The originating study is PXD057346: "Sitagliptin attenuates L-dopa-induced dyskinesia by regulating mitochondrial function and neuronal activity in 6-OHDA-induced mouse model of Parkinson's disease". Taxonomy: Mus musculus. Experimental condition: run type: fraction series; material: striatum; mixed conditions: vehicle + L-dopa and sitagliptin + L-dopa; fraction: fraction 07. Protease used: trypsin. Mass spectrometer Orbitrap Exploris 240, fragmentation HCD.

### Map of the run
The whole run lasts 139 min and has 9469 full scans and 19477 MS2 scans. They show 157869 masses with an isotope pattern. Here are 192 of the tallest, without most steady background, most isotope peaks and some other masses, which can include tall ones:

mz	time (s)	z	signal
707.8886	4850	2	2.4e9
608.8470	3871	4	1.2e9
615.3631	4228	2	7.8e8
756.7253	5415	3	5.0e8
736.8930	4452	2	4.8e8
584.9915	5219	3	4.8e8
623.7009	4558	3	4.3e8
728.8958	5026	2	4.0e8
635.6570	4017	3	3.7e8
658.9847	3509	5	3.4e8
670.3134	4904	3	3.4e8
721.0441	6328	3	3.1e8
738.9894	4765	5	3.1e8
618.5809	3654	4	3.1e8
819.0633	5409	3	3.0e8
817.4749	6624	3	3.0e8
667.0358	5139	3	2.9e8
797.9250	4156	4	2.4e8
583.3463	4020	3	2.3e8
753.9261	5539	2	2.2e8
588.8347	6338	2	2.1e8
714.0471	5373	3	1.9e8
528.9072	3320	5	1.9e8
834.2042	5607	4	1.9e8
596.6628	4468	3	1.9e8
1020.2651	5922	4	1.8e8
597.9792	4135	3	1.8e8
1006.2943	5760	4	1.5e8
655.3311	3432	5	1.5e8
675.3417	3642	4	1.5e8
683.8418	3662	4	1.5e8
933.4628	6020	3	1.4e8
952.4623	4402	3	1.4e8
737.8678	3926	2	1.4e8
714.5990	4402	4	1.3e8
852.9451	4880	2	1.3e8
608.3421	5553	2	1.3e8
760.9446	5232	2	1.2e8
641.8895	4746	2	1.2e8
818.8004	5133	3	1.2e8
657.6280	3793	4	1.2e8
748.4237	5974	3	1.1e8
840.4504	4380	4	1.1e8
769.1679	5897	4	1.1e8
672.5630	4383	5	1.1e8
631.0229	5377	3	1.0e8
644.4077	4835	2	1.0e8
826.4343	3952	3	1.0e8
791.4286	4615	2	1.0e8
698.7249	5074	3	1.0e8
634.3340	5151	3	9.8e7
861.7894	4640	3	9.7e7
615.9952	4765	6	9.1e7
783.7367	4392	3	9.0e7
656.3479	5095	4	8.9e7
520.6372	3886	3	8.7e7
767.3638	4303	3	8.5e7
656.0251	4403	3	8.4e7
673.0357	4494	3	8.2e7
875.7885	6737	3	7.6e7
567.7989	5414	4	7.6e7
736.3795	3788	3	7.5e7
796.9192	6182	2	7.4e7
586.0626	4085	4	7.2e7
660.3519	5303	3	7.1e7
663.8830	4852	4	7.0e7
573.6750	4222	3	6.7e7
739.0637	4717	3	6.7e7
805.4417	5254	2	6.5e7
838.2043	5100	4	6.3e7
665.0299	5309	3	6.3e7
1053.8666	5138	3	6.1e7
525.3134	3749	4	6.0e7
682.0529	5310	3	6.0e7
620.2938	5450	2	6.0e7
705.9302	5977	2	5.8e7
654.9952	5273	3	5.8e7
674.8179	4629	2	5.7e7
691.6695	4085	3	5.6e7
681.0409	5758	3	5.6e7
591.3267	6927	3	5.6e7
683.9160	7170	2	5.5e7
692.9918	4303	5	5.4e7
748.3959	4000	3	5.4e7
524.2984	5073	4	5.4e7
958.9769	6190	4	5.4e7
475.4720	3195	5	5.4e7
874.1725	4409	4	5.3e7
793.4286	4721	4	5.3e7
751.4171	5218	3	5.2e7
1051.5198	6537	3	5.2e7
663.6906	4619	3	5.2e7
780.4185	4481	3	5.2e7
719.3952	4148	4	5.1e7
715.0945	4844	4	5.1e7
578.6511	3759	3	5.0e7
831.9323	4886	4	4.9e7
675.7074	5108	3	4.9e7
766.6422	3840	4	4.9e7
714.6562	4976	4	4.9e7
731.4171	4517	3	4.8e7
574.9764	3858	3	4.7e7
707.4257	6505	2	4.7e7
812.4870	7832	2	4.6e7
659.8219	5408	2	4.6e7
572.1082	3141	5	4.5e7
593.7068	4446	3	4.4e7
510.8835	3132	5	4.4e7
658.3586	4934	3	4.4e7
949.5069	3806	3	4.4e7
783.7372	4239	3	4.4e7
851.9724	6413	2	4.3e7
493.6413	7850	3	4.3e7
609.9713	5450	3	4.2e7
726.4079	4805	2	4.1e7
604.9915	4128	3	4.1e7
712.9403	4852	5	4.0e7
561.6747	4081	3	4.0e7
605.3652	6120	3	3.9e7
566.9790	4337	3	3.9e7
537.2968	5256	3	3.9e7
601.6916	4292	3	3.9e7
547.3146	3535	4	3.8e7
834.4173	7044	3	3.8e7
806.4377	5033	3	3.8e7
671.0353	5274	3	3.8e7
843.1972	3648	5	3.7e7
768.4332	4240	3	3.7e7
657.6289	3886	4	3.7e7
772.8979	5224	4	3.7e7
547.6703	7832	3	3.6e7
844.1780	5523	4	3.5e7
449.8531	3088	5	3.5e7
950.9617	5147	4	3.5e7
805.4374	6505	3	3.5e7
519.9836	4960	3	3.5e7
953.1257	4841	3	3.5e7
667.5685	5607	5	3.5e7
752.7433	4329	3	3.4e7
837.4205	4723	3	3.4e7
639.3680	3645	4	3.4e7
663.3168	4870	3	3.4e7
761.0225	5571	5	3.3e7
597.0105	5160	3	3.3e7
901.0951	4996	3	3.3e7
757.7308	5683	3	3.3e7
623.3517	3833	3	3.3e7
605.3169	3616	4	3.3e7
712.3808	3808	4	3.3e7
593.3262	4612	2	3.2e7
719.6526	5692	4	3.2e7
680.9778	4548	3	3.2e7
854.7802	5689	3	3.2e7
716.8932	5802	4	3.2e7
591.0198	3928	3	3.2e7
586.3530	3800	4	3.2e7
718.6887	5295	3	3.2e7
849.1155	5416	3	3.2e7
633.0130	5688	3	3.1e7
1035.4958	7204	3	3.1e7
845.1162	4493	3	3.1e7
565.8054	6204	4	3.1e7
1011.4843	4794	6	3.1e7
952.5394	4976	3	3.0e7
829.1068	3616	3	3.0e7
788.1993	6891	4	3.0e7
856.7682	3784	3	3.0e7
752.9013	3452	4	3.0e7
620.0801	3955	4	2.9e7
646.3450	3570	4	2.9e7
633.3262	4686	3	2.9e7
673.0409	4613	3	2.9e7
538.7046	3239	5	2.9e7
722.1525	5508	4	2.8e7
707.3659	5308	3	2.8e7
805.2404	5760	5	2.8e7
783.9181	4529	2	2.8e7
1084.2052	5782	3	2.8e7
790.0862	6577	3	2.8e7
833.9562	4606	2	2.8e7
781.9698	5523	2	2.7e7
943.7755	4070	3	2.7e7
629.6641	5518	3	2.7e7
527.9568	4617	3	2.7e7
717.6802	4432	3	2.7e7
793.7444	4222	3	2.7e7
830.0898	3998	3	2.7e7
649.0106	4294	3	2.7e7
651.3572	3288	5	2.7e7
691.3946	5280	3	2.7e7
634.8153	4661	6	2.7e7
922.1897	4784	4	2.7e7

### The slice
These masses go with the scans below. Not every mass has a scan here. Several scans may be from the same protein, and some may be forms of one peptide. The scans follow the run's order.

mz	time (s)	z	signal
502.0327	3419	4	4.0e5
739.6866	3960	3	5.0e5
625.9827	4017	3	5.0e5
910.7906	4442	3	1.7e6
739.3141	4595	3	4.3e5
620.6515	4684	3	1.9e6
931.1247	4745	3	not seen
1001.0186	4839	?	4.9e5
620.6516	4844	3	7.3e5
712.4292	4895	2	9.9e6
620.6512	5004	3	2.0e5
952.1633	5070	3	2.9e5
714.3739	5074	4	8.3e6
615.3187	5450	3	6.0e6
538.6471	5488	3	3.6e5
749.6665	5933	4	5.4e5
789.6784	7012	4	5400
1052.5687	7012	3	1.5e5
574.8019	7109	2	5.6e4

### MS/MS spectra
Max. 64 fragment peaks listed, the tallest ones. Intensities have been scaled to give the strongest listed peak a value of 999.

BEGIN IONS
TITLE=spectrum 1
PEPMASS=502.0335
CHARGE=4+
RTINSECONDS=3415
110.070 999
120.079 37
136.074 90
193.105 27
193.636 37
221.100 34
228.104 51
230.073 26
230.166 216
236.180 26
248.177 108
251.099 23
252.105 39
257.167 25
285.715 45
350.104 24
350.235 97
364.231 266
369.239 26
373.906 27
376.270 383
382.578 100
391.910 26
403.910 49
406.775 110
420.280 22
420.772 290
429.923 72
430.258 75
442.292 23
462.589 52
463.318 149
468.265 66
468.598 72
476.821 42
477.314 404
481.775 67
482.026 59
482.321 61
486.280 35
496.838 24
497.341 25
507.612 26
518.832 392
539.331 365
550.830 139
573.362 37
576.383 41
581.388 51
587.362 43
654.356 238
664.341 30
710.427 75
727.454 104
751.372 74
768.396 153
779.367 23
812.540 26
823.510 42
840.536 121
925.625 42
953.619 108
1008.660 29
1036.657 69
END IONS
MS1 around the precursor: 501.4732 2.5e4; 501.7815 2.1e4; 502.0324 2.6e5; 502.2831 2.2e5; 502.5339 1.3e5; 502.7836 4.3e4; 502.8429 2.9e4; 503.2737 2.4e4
Match: [TMT6plex]-RLVELLM[Oxidation]HNDYK[TMT6plex], probability 0.99
Source protein: Importin subunit alpha-7 (Kpna6, O35345) (or a close relative)
Assigned peaks:
Imm-H	110.070
Imm-Y	136.074
b1^2	193.636
int. ND	230.073
intact tag	230.166
int. HN	252.105
b4^2	364.231
y1	376.270
b5^2	420.772
b6^2	477.314
b2-NH3	482.321
y2	539.331
b7^2	550.830
b3-NH3	581.388
y3	654.356
b4-NH3	710.427
b4	727.454
y4-NH3	751.372
y4	768.396
a5	812.540
b5-NH3	823.510
b5	840.536
a6	925.625
b6	953.619
b7-CH4SO	1036.657

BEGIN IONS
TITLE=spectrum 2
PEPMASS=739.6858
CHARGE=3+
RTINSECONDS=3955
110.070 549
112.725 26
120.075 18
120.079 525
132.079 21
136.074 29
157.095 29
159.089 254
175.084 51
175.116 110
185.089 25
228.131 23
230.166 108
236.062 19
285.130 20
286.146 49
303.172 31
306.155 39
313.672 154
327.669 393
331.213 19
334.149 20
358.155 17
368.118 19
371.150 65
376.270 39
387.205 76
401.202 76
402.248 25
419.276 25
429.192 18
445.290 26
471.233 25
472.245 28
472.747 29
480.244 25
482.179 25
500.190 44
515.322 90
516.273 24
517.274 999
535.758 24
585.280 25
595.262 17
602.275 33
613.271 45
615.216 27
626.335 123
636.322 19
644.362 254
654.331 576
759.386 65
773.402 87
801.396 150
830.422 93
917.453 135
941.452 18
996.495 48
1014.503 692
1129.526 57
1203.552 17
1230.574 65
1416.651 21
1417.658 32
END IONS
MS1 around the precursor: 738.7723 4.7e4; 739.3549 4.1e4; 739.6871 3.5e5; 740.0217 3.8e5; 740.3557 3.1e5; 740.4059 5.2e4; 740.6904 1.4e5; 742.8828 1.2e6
Match: [TMT6plex]-TADHFWTDPSADELVQR, probability 0.99
Source protein: Small G protein signaling modulator 1 (Sgsm1, Q8BPQ7)
Assigned peaks:
Imm-H	110.070
Imm-F	120.079
int. PS-CO	157.095
Imm-W	159.089
y1	175.116
int. PS	185.089
int. VQ	228.131
intact tag	230.166
int. HF	285.130
y2-NH3	286.146
y2	303.172
int. FW-CO	306.155
b4^2	327.669
b1	331.213
int. FW	334.149
int. DEL	358.155
int. DPSA	371.150
b5^2	401.202
b2	402.248
int. ADEL	429.192
int. PSADE	500.190
y4	515.322
b3	517.274
b7-H2O^2	535.758
b8^2	602.275
int. PSADEL	613.271
a4	626.335
b4-H2O	636.322
y5	644.362
b4	654.331
y6	759.386
a5	773.402
b5	801.396
y7	830.422
y8	917.453
y9-H2O	996.495
y9	1014.503
y10	1129.526
b8	1203.552
y11	1230.574
y12	1416.651
y12 M+1	1417.658

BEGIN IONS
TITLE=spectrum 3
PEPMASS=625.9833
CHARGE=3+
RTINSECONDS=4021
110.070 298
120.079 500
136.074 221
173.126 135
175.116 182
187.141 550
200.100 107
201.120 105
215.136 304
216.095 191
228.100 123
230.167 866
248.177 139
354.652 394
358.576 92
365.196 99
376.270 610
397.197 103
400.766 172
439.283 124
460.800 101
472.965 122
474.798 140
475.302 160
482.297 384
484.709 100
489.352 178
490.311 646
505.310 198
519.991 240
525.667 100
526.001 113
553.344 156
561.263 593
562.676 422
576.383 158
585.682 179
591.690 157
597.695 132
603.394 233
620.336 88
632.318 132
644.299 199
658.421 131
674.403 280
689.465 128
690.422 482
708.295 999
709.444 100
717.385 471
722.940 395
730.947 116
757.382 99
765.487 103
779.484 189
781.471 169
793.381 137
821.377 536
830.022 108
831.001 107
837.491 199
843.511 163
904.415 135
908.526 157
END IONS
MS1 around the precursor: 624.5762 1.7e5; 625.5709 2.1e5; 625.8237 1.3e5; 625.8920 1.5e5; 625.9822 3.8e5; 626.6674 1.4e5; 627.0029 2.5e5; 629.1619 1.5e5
Match: [TMT6plex]-ESDM[Oxidation]IM[Oxidation]AFSINK[TMT6plex], probability 0.99
Source protein: DmX-like protein 2 (Dmxl2, Q8BPN8)
Assigned peaks:
Imm-F	120.079
intact tag	230.167
y1	376.270
y2	490.311
b3	561.263
y3	603.394
b4-CH4SO	644.299
y4	690.422
b4	708.295
b5-CH4SO	757.382
a5	793.381
b5	821.377
y5	837.491
b6-CH4SO	904.415
y6	908.526

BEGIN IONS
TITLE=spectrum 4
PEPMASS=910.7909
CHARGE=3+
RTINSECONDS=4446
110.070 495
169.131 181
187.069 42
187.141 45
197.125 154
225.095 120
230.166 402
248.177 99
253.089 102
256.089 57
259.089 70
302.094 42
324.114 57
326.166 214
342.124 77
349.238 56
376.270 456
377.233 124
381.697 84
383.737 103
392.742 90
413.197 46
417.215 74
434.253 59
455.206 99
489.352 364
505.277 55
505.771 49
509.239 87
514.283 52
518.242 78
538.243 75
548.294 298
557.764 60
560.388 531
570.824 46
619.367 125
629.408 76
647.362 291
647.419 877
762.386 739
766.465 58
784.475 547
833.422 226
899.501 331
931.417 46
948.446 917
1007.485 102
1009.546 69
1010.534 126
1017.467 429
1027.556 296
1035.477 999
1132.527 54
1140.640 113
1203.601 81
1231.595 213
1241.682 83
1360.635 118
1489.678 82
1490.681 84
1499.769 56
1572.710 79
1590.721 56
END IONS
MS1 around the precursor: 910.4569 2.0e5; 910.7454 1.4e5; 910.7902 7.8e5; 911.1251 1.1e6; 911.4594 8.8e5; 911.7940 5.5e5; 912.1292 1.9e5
Match: [TMT6plex]-FGNVDADSPVEETIQDHSALK[TMT6plex], probability 0.99
Source protein: DmX-like protein 2 (Dmxl2, Q8BPN8)
Assigned peaks:
Imm-H	110.070
int. PV-CO	169.131
int. DA	187.069
int. PV	197.125
int. HS	225.095
intact tag	230.166
int. DH	253.089
int. EE	259.089
int. DAD	302.094
int. PVE	326.166
a1	349.238
y1	376.270
b1	377.233
y5-H2O^2	383.737
y5^2	392.742
int. SPVE	413.197
b2	434.253
int. PVEE	455.206
y2	489.352
y7-H2O^2	505.277
y7-NH3^2	505.771
y7^2	514.283
b3	548.294
y3	560.388
y8^2	570.824
a4	619.367
y4-H2O	629.408
b4	647.362
y4	647.419
b5	762.386
y5-H2O	766.465
y5	784.475
b6	833.422
y6	899.501
b7-NH3	931.417
b7	948.446
a8	1007.485
y7-H2O	1009.546
y7-NH3	1010.534
b8-H2O	1017.467
y7	1027.556
b8	1035.477
b9	1132.527
y8	1140.640
a10	1203.601
b10	1231.595
y9	1241.682
b11	1360.635
b12	1489.678
b12 M+1	1490.681
y11	1499.769
b13-H2O	1572.710
b13	1590.721

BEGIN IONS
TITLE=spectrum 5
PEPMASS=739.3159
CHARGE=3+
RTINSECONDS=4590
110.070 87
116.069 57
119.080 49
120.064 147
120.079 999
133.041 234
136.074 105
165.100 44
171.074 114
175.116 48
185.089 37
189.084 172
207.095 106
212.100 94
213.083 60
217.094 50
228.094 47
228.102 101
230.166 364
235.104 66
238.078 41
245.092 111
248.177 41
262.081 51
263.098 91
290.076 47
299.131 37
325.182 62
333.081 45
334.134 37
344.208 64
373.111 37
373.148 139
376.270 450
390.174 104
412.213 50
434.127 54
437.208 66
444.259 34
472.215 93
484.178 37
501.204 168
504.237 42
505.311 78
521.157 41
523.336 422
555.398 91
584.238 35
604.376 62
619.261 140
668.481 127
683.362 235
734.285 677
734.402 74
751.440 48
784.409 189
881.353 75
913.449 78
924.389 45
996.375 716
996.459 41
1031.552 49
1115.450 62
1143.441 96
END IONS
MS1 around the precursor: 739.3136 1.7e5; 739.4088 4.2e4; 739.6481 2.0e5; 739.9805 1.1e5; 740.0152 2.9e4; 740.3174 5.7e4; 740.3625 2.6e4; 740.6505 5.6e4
Match: [TMT6plex]-NC[Carbamidomethyl]DDFDFC[Carbamidomethyl]ETC[Carbamidomethyl]FK[TMT6plex], probability 0.90
Source protein: E3 ubiquitin-protein ligase HERC2 (Herc2, Q4U2R1)
Assigned peaks:
Imm-F	120.079
Imm-C(cam)	133.041
intact tag	230.166
int. DF-CO	235.104
int. TC[Carbamidomethyl]	262.081
int. DF	263.098
int. C[Carbamidomethyl]E	290.076
b1	344.208
y1	376.270
b2	504.237
y2	523.336
b3	619.261
y3	683.362
b4	734.285
y4	784.409
b5	881.353
y5	913.449
b6	996.375
a7	1115.450
b7	1143.441

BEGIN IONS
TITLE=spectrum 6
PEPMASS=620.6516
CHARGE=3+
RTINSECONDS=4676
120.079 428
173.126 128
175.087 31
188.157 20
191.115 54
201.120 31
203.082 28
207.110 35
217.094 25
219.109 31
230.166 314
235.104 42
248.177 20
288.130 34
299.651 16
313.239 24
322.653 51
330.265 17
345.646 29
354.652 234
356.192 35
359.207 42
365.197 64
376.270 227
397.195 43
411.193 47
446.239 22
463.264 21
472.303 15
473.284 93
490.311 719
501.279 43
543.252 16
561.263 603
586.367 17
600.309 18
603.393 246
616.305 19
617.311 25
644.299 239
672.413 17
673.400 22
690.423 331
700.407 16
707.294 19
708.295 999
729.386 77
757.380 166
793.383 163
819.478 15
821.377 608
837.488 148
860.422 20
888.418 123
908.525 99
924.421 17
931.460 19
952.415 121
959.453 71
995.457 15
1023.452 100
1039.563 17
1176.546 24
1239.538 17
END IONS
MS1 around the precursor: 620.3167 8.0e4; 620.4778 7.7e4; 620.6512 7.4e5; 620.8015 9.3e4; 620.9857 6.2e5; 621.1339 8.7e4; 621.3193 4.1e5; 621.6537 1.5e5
Compared with scan 3, this peptide measures about 16.00 Da lighter. Shared peaks include scan 3's b4, b5, y1, y2, y3, y4, y5 and y6.
Match: [TMT6plex]-ESDM[Oxidation]IMAFSINK[TMT6plex], probability 0.99
Source protein: DmX-like protein 2 (Dmxl2, Q8BPN8)
Assigned peaks:
Imm-F	120.079
int. SI-CO	173.126
int. MA-CO	175.087
int. AF-CO	191.115
int. SI	201.120
int. MA	203.082
int. FS-CO	207.110
int. FS-H2O	217.094
int. AF	219.109
intact tag	230.166
int. FS	235.104
b1	359.207
y1	376.270
b2	446.239
y2-H2O	472.303
y2-NH3	473.284
y2	490.311
b3-H2O	543.252
b3	561.263
y3-NH3	586.367
y3	603.393
b4-CH4SO	644.299
y4-H2O	672.413
y4-NH3	673.400
y4	690.423
b4	708.295
b5-CH4SO	757.380
a5	793.383
y5-H2O	819.478
b5	821.377
y5	837.488
b6-CH4SO	888.418
y6	908.525
a6	924.421
b6	952.415
b7-CH4SO	959.453
a7	995.457
b7	1023.452
y7	1039.563
b9-H2O	1239.538

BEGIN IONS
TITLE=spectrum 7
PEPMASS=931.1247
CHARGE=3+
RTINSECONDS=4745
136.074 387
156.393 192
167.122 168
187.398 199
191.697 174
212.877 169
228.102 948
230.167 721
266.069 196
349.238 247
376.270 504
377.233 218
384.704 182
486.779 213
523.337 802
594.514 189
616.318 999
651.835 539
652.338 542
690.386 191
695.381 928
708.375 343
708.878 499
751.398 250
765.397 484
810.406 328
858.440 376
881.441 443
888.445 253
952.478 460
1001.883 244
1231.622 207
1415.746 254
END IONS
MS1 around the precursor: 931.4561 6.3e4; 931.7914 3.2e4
Match: [TMT6plex]-FPNRLNMEAINYM[Oxidation]AADGDFK[TMT6plex], probability 0.99
Source protein: Galectin-1 (Lgals1, P16045)
Assigned peaks:
Imm-Y	136.074
intact tag	230.167
a1	349.238
y1	376.270
b1	377.233
y2	523.337
b8^2	616.318
b9^2	651.835
b9^2 M+1	652.338
y4	695.381
b10^2	708.375
b10^2 M+1	708.878
b11^2	765.397
y5	810.406
y6	881.441
y7	952.478
b8	1231.622
b10	1415.746

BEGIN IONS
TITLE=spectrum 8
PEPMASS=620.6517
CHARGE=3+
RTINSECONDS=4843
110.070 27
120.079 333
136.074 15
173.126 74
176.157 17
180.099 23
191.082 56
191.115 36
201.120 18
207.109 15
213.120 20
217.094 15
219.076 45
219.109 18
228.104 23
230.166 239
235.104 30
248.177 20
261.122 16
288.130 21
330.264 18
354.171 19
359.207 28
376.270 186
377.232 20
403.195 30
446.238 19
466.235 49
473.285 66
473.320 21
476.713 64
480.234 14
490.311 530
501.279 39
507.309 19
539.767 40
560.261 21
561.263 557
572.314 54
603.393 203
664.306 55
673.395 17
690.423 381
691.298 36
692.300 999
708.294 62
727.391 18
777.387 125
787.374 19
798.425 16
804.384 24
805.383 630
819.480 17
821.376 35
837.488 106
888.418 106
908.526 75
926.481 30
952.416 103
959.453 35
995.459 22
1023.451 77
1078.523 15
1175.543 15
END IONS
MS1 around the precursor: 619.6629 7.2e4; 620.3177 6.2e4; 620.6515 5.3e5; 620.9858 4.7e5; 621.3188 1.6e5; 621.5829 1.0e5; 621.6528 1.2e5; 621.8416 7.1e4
Same precursor as scan 6, but 3 min later. A modification may sit on another residue here, which would move the fragments between the two sites. The peaks in common include scan 6's b6, b7, y1, y2, y3, y4, y5 and y6.
Match: [TMT6plex]-ESDMIM[Oxidation]AFSINK[TMT6plex], probability 0.99
Source protein: DmX-like protein 2 (Dmxl2, Q8BPN8)
Assigned peaks:
Imm-F	120.079
int. SI-CO	173.126
int. M[Oxidation]A-CO	191.082
int. AF-CO	191.115
int. SI	201.120
int. FS-CO	207.109
int. FS-H2O	217.094
int. M[Oxidation]A	219.076
int. AF	219.109
intact tag	230.166
int. FS	235.104
int. IM[Oxidation]	261.122
b1	359.207
y1	376.270
b2	446.238
y2-NH3	473.285
y2	490.311
b3	561.263
y3	603.393
a4	664.306
y4-NH3	673.395
y4	690.423
b4	692.300
a5	777.387
b5-H2O	787.374
b5	805.383
y5-H2O	819.480
y5	837.488
b6-CH4SO	888.418
y6	908.526
b6	952.416
b7-CH4SO	959.453
a7	995.459
b7	1023.451

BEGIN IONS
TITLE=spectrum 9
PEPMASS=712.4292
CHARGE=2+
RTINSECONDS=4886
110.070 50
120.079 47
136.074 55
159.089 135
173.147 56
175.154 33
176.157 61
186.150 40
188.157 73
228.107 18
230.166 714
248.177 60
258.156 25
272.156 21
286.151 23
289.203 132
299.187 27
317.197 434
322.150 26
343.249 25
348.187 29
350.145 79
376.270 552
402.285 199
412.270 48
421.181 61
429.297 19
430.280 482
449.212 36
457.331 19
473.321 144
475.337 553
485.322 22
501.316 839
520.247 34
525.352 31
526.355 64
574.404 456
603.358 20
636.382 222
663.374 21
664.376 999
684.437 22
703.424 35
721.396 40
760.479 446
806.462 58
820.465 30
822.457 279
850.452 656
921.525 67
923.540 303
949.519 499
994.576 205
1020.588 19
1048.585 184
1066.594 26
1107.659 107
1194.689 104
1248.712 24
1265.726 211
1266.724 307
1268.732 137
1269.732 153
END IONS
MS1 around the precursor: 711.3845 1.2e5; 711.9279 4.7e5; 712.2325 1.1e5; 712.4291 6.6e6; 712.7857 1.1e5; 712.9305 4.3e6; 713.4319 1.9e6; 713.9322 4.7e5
Match: [TMT6plex]-SLAYWVVK[TMT6plex], probability 0.99
Source protein: DmX-like protein 2 (Dmxl2, Q8BPN8)
Assigned peaks:
Imm-Y	136.074
Imm-W	159.089
intact tag	230.166
int. WV-CO	258.156
int. WV	286.151
a1	289.203
b1	317.197
int. YW-CO	322.150
int. LAY	348.187
int. YW	350.145
y1	376.270
a2	402.285
b2-H2O	412.270
int. AYW	421.181
b2	430.280
int. YWV	449.212
a3	473.321
y2	475.337
b3	501.316
int. AYWV	520.247
y3	574.404
a4	636.382
b4	664.376
p-H2O^2	703.424
y4	760.479
a5	822.457
b5	850.452
a6	921.525
y5	923.540
b6	949.519
y6	994.576
a7	1020.588
b7	1048.585
y7	1107.659

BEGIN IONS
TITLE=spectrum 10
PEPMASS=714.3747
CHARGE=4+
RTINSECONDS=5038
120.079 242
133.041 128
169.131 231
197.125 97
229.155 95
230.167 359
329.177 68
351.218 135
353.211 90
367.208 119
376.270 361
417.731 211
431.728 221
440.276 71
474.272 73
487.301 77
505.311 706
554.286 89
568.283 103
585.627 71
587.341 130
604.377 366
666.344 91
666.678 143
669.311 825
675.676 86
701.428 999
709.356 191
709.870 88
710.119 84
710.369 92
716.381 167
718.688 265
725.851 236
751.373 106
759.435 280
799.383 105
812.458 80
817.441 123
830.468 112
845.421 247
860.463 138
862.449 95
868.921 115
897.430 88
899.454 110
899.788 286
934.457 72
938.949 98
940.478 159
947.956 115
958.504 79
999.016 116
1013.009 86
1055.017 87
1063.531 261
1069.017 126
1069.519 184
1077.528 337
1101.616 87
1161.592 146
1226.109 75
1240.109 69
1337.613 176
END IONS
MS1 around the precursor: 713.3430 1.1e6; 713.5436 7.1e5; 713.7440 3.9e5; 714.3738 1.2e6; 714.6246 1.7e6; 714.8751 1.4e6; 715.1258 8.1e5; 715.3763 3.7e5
Match: [TMT6plex]-ARFEELC[Carbamidomethyl]SDLFRGTLEPVEK[TMT6plex], probability 0.99
Source protein: Heat shock 70 kDa protein 1A (Hspa1a, Q61696) (or a close relative)
Assigned peaks:
Imm-F	120.079
Imm-C(cam)	133.041
int. PV-CO	169.131
int. PV	197.125
b2^2	229.155
intact tag	230.167
y4^2	351.218
b4^2	367.208
y1	376.270
b5^2	431.728
b2-NH3	440.276
int. LFRG	474.272
y2-H2O	487.301
y2	505.311
b7^2	568.283
b3-NH3	587.341
b9^2	669.311
b15^3	675.676
y4	701.428
p-H2O^4	709.870
p-NH3^4	710.119
p-NH3^4 M+1	710.369
b4-NH3	716.381
b16^3	718.688
b10^2	725.851
y11^2	759.435
b11^2	799.383
y5-H2O	812.458
y5	830.468
b5-NH3	845.421
y13^2	860.463
b5	862.449
b12-NH3^2	868.921
b13-NH3^2	897.430
y14^2	940.478
b14-NH3^2	947.956
b6-NH3	958.504
b15^2	1013.009
b16-NH3^2	1069.017
b16-NH3^2 M+1	1069.519
b16^2	1077.528
y8	1101.616
b19^2	1240.109
b9	1337.613

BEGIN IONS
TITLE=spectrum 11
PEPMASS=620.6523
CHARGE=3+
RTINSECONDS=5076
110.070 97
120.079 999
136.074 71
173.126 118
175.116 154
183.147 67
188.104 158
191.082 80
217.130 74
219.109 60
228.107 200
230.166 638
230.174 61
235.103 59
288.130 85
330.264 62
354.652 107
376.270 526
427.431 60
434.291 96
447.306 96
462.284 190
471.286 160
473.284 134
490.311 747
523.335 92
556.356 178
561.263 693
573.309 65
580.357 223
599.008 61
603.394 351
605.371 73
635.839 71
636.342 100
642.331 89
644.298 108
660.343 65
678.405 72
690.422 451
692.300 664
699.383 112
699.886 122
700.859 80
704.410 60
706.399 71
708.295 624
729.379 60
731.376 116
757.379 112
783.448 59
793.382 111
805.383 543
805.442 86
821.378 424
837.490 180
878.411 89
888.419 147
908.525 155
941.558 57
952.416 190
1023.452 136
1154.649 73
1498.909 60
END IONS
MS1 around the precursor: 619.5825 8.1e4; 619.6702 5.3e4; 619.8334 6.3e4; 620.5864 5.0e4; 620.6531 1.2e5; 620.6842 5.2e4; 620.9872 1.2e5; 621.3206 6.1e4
The same precursor as scan 8, but 4 min later. A modification may sit on another residue here, which would move the fragments between the two sites. The peaks in common include scan 8's b6, b7, y1, y2, y3, y4, y5 and y6.
Match: [TMT6plex]-ESDM[Oxidation]IMAFSINK[TMT6plex], probability 0.85; else [TMT6plex]-ESDMIM[Oxidation]AFSINK[TMT6plex], probability 0.10
Same sequence; the site is what is uncertain.
Source protein: DmX-like protein 2 (Dmxl2, Q8BPN8)
Assigned peaks for the first candidate:
Imm-F	120.079
int. AF	219.109
intact tag	230.166
int. FS	235.103
y1	376.270
y2-NH3	473.284
y2	490.311
b3	561.263
y3	603.394
b4-CH4SO	644.298
y4	690.422
b4	708.295
b5-CH4SO	757.379
a5	793.382
b5	821.378
y5	837.490
b6-CH4SO	888.419
y6	908.525
b6	952.416
b7	1023.452

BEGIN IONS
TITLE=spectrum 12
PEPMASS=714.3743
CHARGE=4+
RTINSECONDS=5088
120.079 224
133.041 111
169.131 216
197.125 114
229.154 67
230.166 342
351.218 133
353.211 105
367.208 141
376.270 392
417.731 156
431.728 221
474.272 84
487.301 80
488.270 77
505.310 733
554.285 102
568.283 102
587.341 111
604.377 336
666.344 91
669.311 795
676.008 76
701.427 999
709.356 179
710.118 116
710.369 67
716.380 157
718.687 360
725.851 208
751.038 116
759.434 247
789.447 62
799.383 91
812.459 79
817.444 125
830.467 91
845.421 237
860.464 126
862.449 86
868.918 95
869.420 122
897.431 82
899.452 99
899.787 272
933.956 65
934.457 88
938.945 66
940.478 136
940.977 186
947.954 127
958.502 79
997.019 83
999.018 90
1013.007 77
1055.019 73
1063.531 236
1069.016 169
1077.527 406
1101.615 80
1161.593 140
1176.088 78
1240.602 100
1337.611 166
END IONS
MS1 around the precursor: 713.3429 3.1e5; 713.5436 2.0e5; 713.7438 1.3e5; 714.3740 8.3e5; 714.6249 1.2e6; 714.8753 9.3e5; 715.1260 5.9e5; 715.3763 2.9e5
The same precursor as scan 10. The peaks in common include scan 10's y2, y4, y4^2, y5, y8, y11^2, y13^2 and y14^2.
Match: [TMT6plex]-ARFEELC[Carbamidomethyl]SDLFRGTLEPVEK[TMT6plex], probability 0.99
Source protein: Heat shock 70 kDa protein 1A (Hspa1a, Q61696) (or a close relative)
Assigned peaks:
Imm-F	120.079
Imm-C(cam)	133.041
int. PV-CO	169.131
int. PV	197.125
b2^2	229.154
intact tag	230.166
y4^2	351.218
b4^2	367.208
y1	376.270
b5^2	431.728
int. LFRG	474.272
y2-H2O	487.301
b6^2	488.270
y2	505.310
b7^2	568.283
b3-NH3	587.341
b9^2	669.311
y4	701.427
p-NH3^4	710.118
p-NH3^4 M+1	710.369
b4-NH3	716.380
b16^3	718.687
b10^2	725.851
b17^3	751.038
y11^2	759.434
b11^2	799.383
y5-H2O	812.459
y5	830.467
b5-NH3	845.421
y13^2	860.464
b5	862.449
b12-NH3^2	868.918
b12-NH3^2 M+1	869.420
b13-NH3^2	897.431
y14^2	940.478
y14^2 M+1	940.977
b14-NH3^2	947.954
b6-NH3	958.502
y15^2	997.019
b15^2	1013.007
b16-NH3^2	1069.016
b16^2	1077.527
y8	1101.615
b9	1337.611

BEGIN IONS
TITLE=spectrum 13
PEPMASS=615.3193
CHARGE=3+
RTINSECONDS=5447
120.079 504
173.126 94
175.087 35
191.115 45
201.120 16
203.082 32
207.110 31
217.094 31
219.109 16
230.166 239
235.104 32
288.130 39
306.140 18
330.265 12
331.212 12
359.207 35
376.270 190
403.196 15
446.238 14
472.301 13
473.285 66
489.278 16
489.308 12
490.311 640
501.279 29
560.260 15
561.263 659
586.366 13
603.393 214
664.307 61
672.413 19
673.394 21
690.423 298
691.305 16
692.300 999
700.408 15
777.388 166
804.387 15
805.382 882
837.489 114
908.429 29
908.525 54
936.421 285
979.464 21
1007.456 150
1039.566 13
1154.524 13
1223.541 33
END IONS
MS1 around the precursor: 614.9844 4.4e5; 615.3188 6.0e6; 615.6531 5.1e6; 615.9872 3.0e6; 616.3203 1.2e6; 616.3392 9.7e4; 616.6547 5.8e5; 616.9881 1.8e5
Relative to scan 6, this peptide measures about 16.00 Da lighter. Recurring here: scan 6's b3, y1, y2, y3, y4, y5, y6 and y7. Moved by the same mass: that scan's b4 to 692.300, b5 to 805.382, b6 to 936.421, b7 to 1007.456.
Match: [TMT6plex]-ESDMIMAFSINK[TMT6plex], probability 0.99
Source protein: DmX-like protein 2 (Dmxl2, Q8BPN8)
Assigned peaks:
Imm-F	120.079
int. SI-CO	173.126
int. MA-CO	175.087
int. AF-CO	191.115
int. SI	201.120
int. MA	203.082
int. FS-CO	207.110
int. FS-H2O	217.094
int. AF	219.109
intact tag	230.166
int. FS	235.104
int. AFS-H2O	288.130
int. AFS	306.140
a1	331.212
b1	359.207
y1	376.270
b2	446.238
y2-H2O	472.301
y2-NH3	473.285
y2	490.311
b3	561.263
y3-NH3	586.366
y3	603.393
a4	664.307
y4-H2O	672.413
y4-NH3	673.394
y4	690.423
b4	692.300
a5	777.388
b5	805.382
y5	837.489
a6	908.429
y6	908.525
b6	936.421
a7	979.464
b7	1007.456
y7	1039.566
b8	1154.524
b9-H2O	1223.541

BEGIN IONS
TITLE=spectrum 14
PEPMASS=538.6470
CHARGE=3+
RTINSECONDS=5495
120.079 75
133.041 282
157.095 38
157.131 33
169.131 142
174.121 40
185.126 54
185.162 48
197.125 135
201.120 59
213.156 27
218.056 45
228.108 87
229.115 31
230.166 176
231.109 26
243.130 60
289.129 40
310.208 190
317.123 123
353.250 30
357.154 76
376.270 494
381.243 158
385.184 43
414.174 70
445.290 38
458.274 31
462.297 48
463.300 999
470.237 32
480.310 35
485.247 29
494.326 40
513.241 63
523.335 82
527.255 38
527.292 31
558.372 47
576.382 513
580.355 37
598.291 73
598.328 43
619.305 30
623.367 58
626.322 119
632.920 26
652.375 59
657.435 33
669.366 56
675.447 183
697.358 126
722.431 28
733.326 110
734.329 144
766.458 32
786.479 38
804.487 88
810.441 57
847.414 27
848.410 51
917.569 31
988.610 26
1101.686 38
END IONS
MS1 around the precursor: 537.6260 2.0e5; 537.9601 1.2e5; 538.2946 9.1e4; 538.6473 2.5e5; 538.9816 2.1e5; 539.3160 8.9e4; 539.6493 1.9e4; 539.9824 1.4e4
Match: VGC[Carbamidomethyl]PVLALEVLSK[TMT6plex], probability 0.99
Source protein: DmX-like protein 2 (Dmxl2, Q8BPN8)
Assigned peaks:
Imm-C(cam)	133.041
b2	157.095
int. LA-CO	157.131
int. PV-CO	169.131
int. LA	185.126
int. VL-CO	185.162
int. PV	197.125
int. LS	201.120
int. VL	213.156
int. GC[Carbamidomethyl]	218.056
int. EV	229.115
intact tag	230.166
int. LE	243.130
a3	289.129
int. PVL	310.208
b3	317.123
int. C[Carbamidomethyl]PV	357.154
y1	376.270
int. PVLA	381.243
b4	414.174
y2-H2O	445.290
y2	463.300
int. C[Carbamidomethyl]PVL	470.237
a5	485.247
int. PVLAL	494.326
b5	513.241
y3-H2O	558.372
y3	576.382
a6	598.328
int. PVLALE	623.367
b6	626.322
y4-H2O	657.435
a7	669.366
y4	675.447
b7	697.358
y5-H2O	786.479
y5	804.487
b8	810.441
y6	917.569
y7	988.610
y8	1101.686

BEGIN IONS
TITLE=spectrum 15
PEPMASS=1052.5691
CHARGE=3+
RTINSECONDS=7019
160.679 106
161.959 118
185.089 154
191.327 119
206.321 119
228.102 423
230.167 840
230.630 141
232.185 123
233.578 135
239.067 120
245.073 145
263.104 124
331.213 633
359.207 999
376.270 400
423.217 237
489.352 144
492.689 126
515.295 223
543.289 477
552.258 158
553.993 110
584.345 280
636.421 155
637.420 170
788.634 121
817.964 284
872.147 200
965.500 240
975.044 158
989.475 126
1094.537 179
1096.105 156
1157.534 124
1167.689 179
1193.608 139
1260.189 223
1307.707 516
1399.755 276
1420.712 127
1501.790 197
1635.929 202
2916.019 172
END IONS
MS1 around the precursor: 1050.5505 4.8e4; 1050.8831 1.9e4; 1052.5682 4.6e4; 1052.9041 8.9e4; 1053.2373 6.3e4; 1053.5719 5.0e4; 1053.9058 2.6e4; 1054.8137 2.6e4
Match: [TMT6plex]-EPSPPIDEVINTPGVVDRFVEFLK[TMT6plex], probability 0.90
Source protein: Importin subunit alpha-7 (Kpna6, O35345)
Assigned peaks:
int. PS	185.089
intact tag	230.167
int. DE	245.073
a1	331.213
b1	359.207
y1	376.270
int. PPID	423.217
y2	489.352
a3	515.295
b3	543.289
int. PPIDE	552.258
y7^2	584.345
y3	636.421
y12^2	817.964
b7	965.500
b8	1094.537
y17^2	1096.105
y7	1167.689
b9	1193.608

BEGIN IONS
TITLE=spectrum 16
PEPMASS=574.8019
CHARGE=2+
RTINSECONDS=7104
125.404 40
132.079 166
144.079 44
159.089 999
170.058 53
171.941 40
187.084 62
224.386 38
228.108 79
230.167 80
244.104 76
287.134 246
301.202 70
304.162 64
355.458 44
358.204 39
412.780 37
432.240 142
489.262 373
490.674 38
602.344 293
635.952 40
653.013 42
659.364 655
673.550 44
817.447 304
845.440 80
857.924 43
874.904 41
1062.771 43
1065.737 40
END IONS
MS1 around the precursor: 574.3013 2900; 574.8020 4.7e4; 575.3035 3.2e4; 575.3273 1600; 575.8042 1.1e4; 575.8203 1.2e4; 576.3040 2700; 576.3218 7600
Match: [TMT6plex]-AMGIGWWV, probability 0.99
Source protein: DmX-like protein 2 (Dmxl2, Q8BPN8)
Assigned peaks:
Imm-W	159.089
intact tag	230.167
int. GW	244.104
b1	301.202
y2	304.162
b2	432.240
b3	489.262
b4	602.344
b5	659.364
a6	817.447
b6	845.440

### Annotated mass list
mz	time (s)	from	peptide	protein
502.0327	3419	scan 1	[TMT6plex]-RLVELLM[Oxidation]HNDYK[TMT6plex]	Kpna6 (or a close relative)
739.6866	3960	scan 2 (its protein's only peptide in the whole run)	[TMT6plex]-TADHFWTDPSADELVQR	Sgsm1 (rests on one peptide)
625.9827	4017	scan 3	[TMT6plex]-ESDM[Oxidation]IM[Oxidation]AFSINK[TMT6plex]	Dmxl2
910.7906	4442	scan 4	[TMT6plex]-FGNVDADSPVEETIQDHSALK[TMT6plex]	Dmxl2
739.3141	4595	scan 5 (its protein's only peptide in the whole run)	[TMT6plex]-NC[Carbamidomethyl]DDFDFC[Carbamidomethyl]ETC[Carbamidomethyl]FK[TMT6plex]	Herc2 (rests on one peptide)
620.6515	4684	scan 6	[TMT6plex]-ESDM[Oxidation]IMAFSINK[TMT6plex]	Dmxl2
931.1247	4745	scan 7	[TMT6plex]-FPNRLNMEAINYM[Oxidation]AADGDFK[TMT6plex]	Lgals1
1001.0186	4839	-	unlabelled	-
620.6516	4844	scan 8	[TMT6plex]-ESDMIM[Oxidation]AFSINK[TMT6plex]	Dmxl2
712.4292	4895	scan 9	[TMT6plex]-SLAYWVVK[TMT6plex]	Dmxl2
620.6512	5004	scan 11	[TMT6plex]-ESDM[Oxidation]IMAFSINK[TMT6plex] (site uncertain)	Dmxl2
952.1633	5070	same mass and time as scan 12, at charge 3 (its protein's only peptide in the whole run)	[TMT6plex]-ARFEELC[Carbamidomethyl]SDLFRGTLEPVEK[TMT6plex]	Hspa1a (or a close relative) (rests on one peptide)
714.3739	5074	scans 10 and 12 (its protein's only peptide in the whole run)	[TMT6plex]-ARFEELC[Carbamidomethyl]SDLFRGTLEPVEK[TMT6plex]	Hspa1a (or a close relative) (rests on one peptide)
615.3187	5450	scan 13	[TMT6plex]-ESDMIMAFSINK[TMT6plex]	Dmxl2
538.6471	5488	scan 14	VGC[Carbamidomethyl]PVLALEVLSK[TMT6plex]	Dmxl2
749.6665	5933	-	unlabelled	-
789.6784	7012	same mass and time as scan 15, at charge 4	[TMT6plex]-EPSPPIDEVINTPGVVDRFVEFLK[TMT6plex]	Kpna6
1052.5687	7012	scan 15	[TMT6plex]-EPSPPIDEVINTPGVVDRFVEFLK[TMT6plex]	Kpna6
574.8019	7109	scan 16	[TMT6plex]-AMGIGWWV	Dmxl2

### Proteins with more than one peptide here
- Scans 1 and 15: 2 peptides of Importin subunit alpha-7 (Kpna6, O35345). These scans cover residues 111-134 and 298-309 of its 536 residues. 1 of the peptides could also come from a close relative.
- Scans 3, 4, 6, 8, 9, 11, 13, 14 and 16: 5 peptides of DmX-like protein 2 (Dmxl2, Q8BPN8). These scans cover residues 1281-1301, 1631-1638, 1798-1805, 1894-1906 and 2655-2666 of its 3032 residues.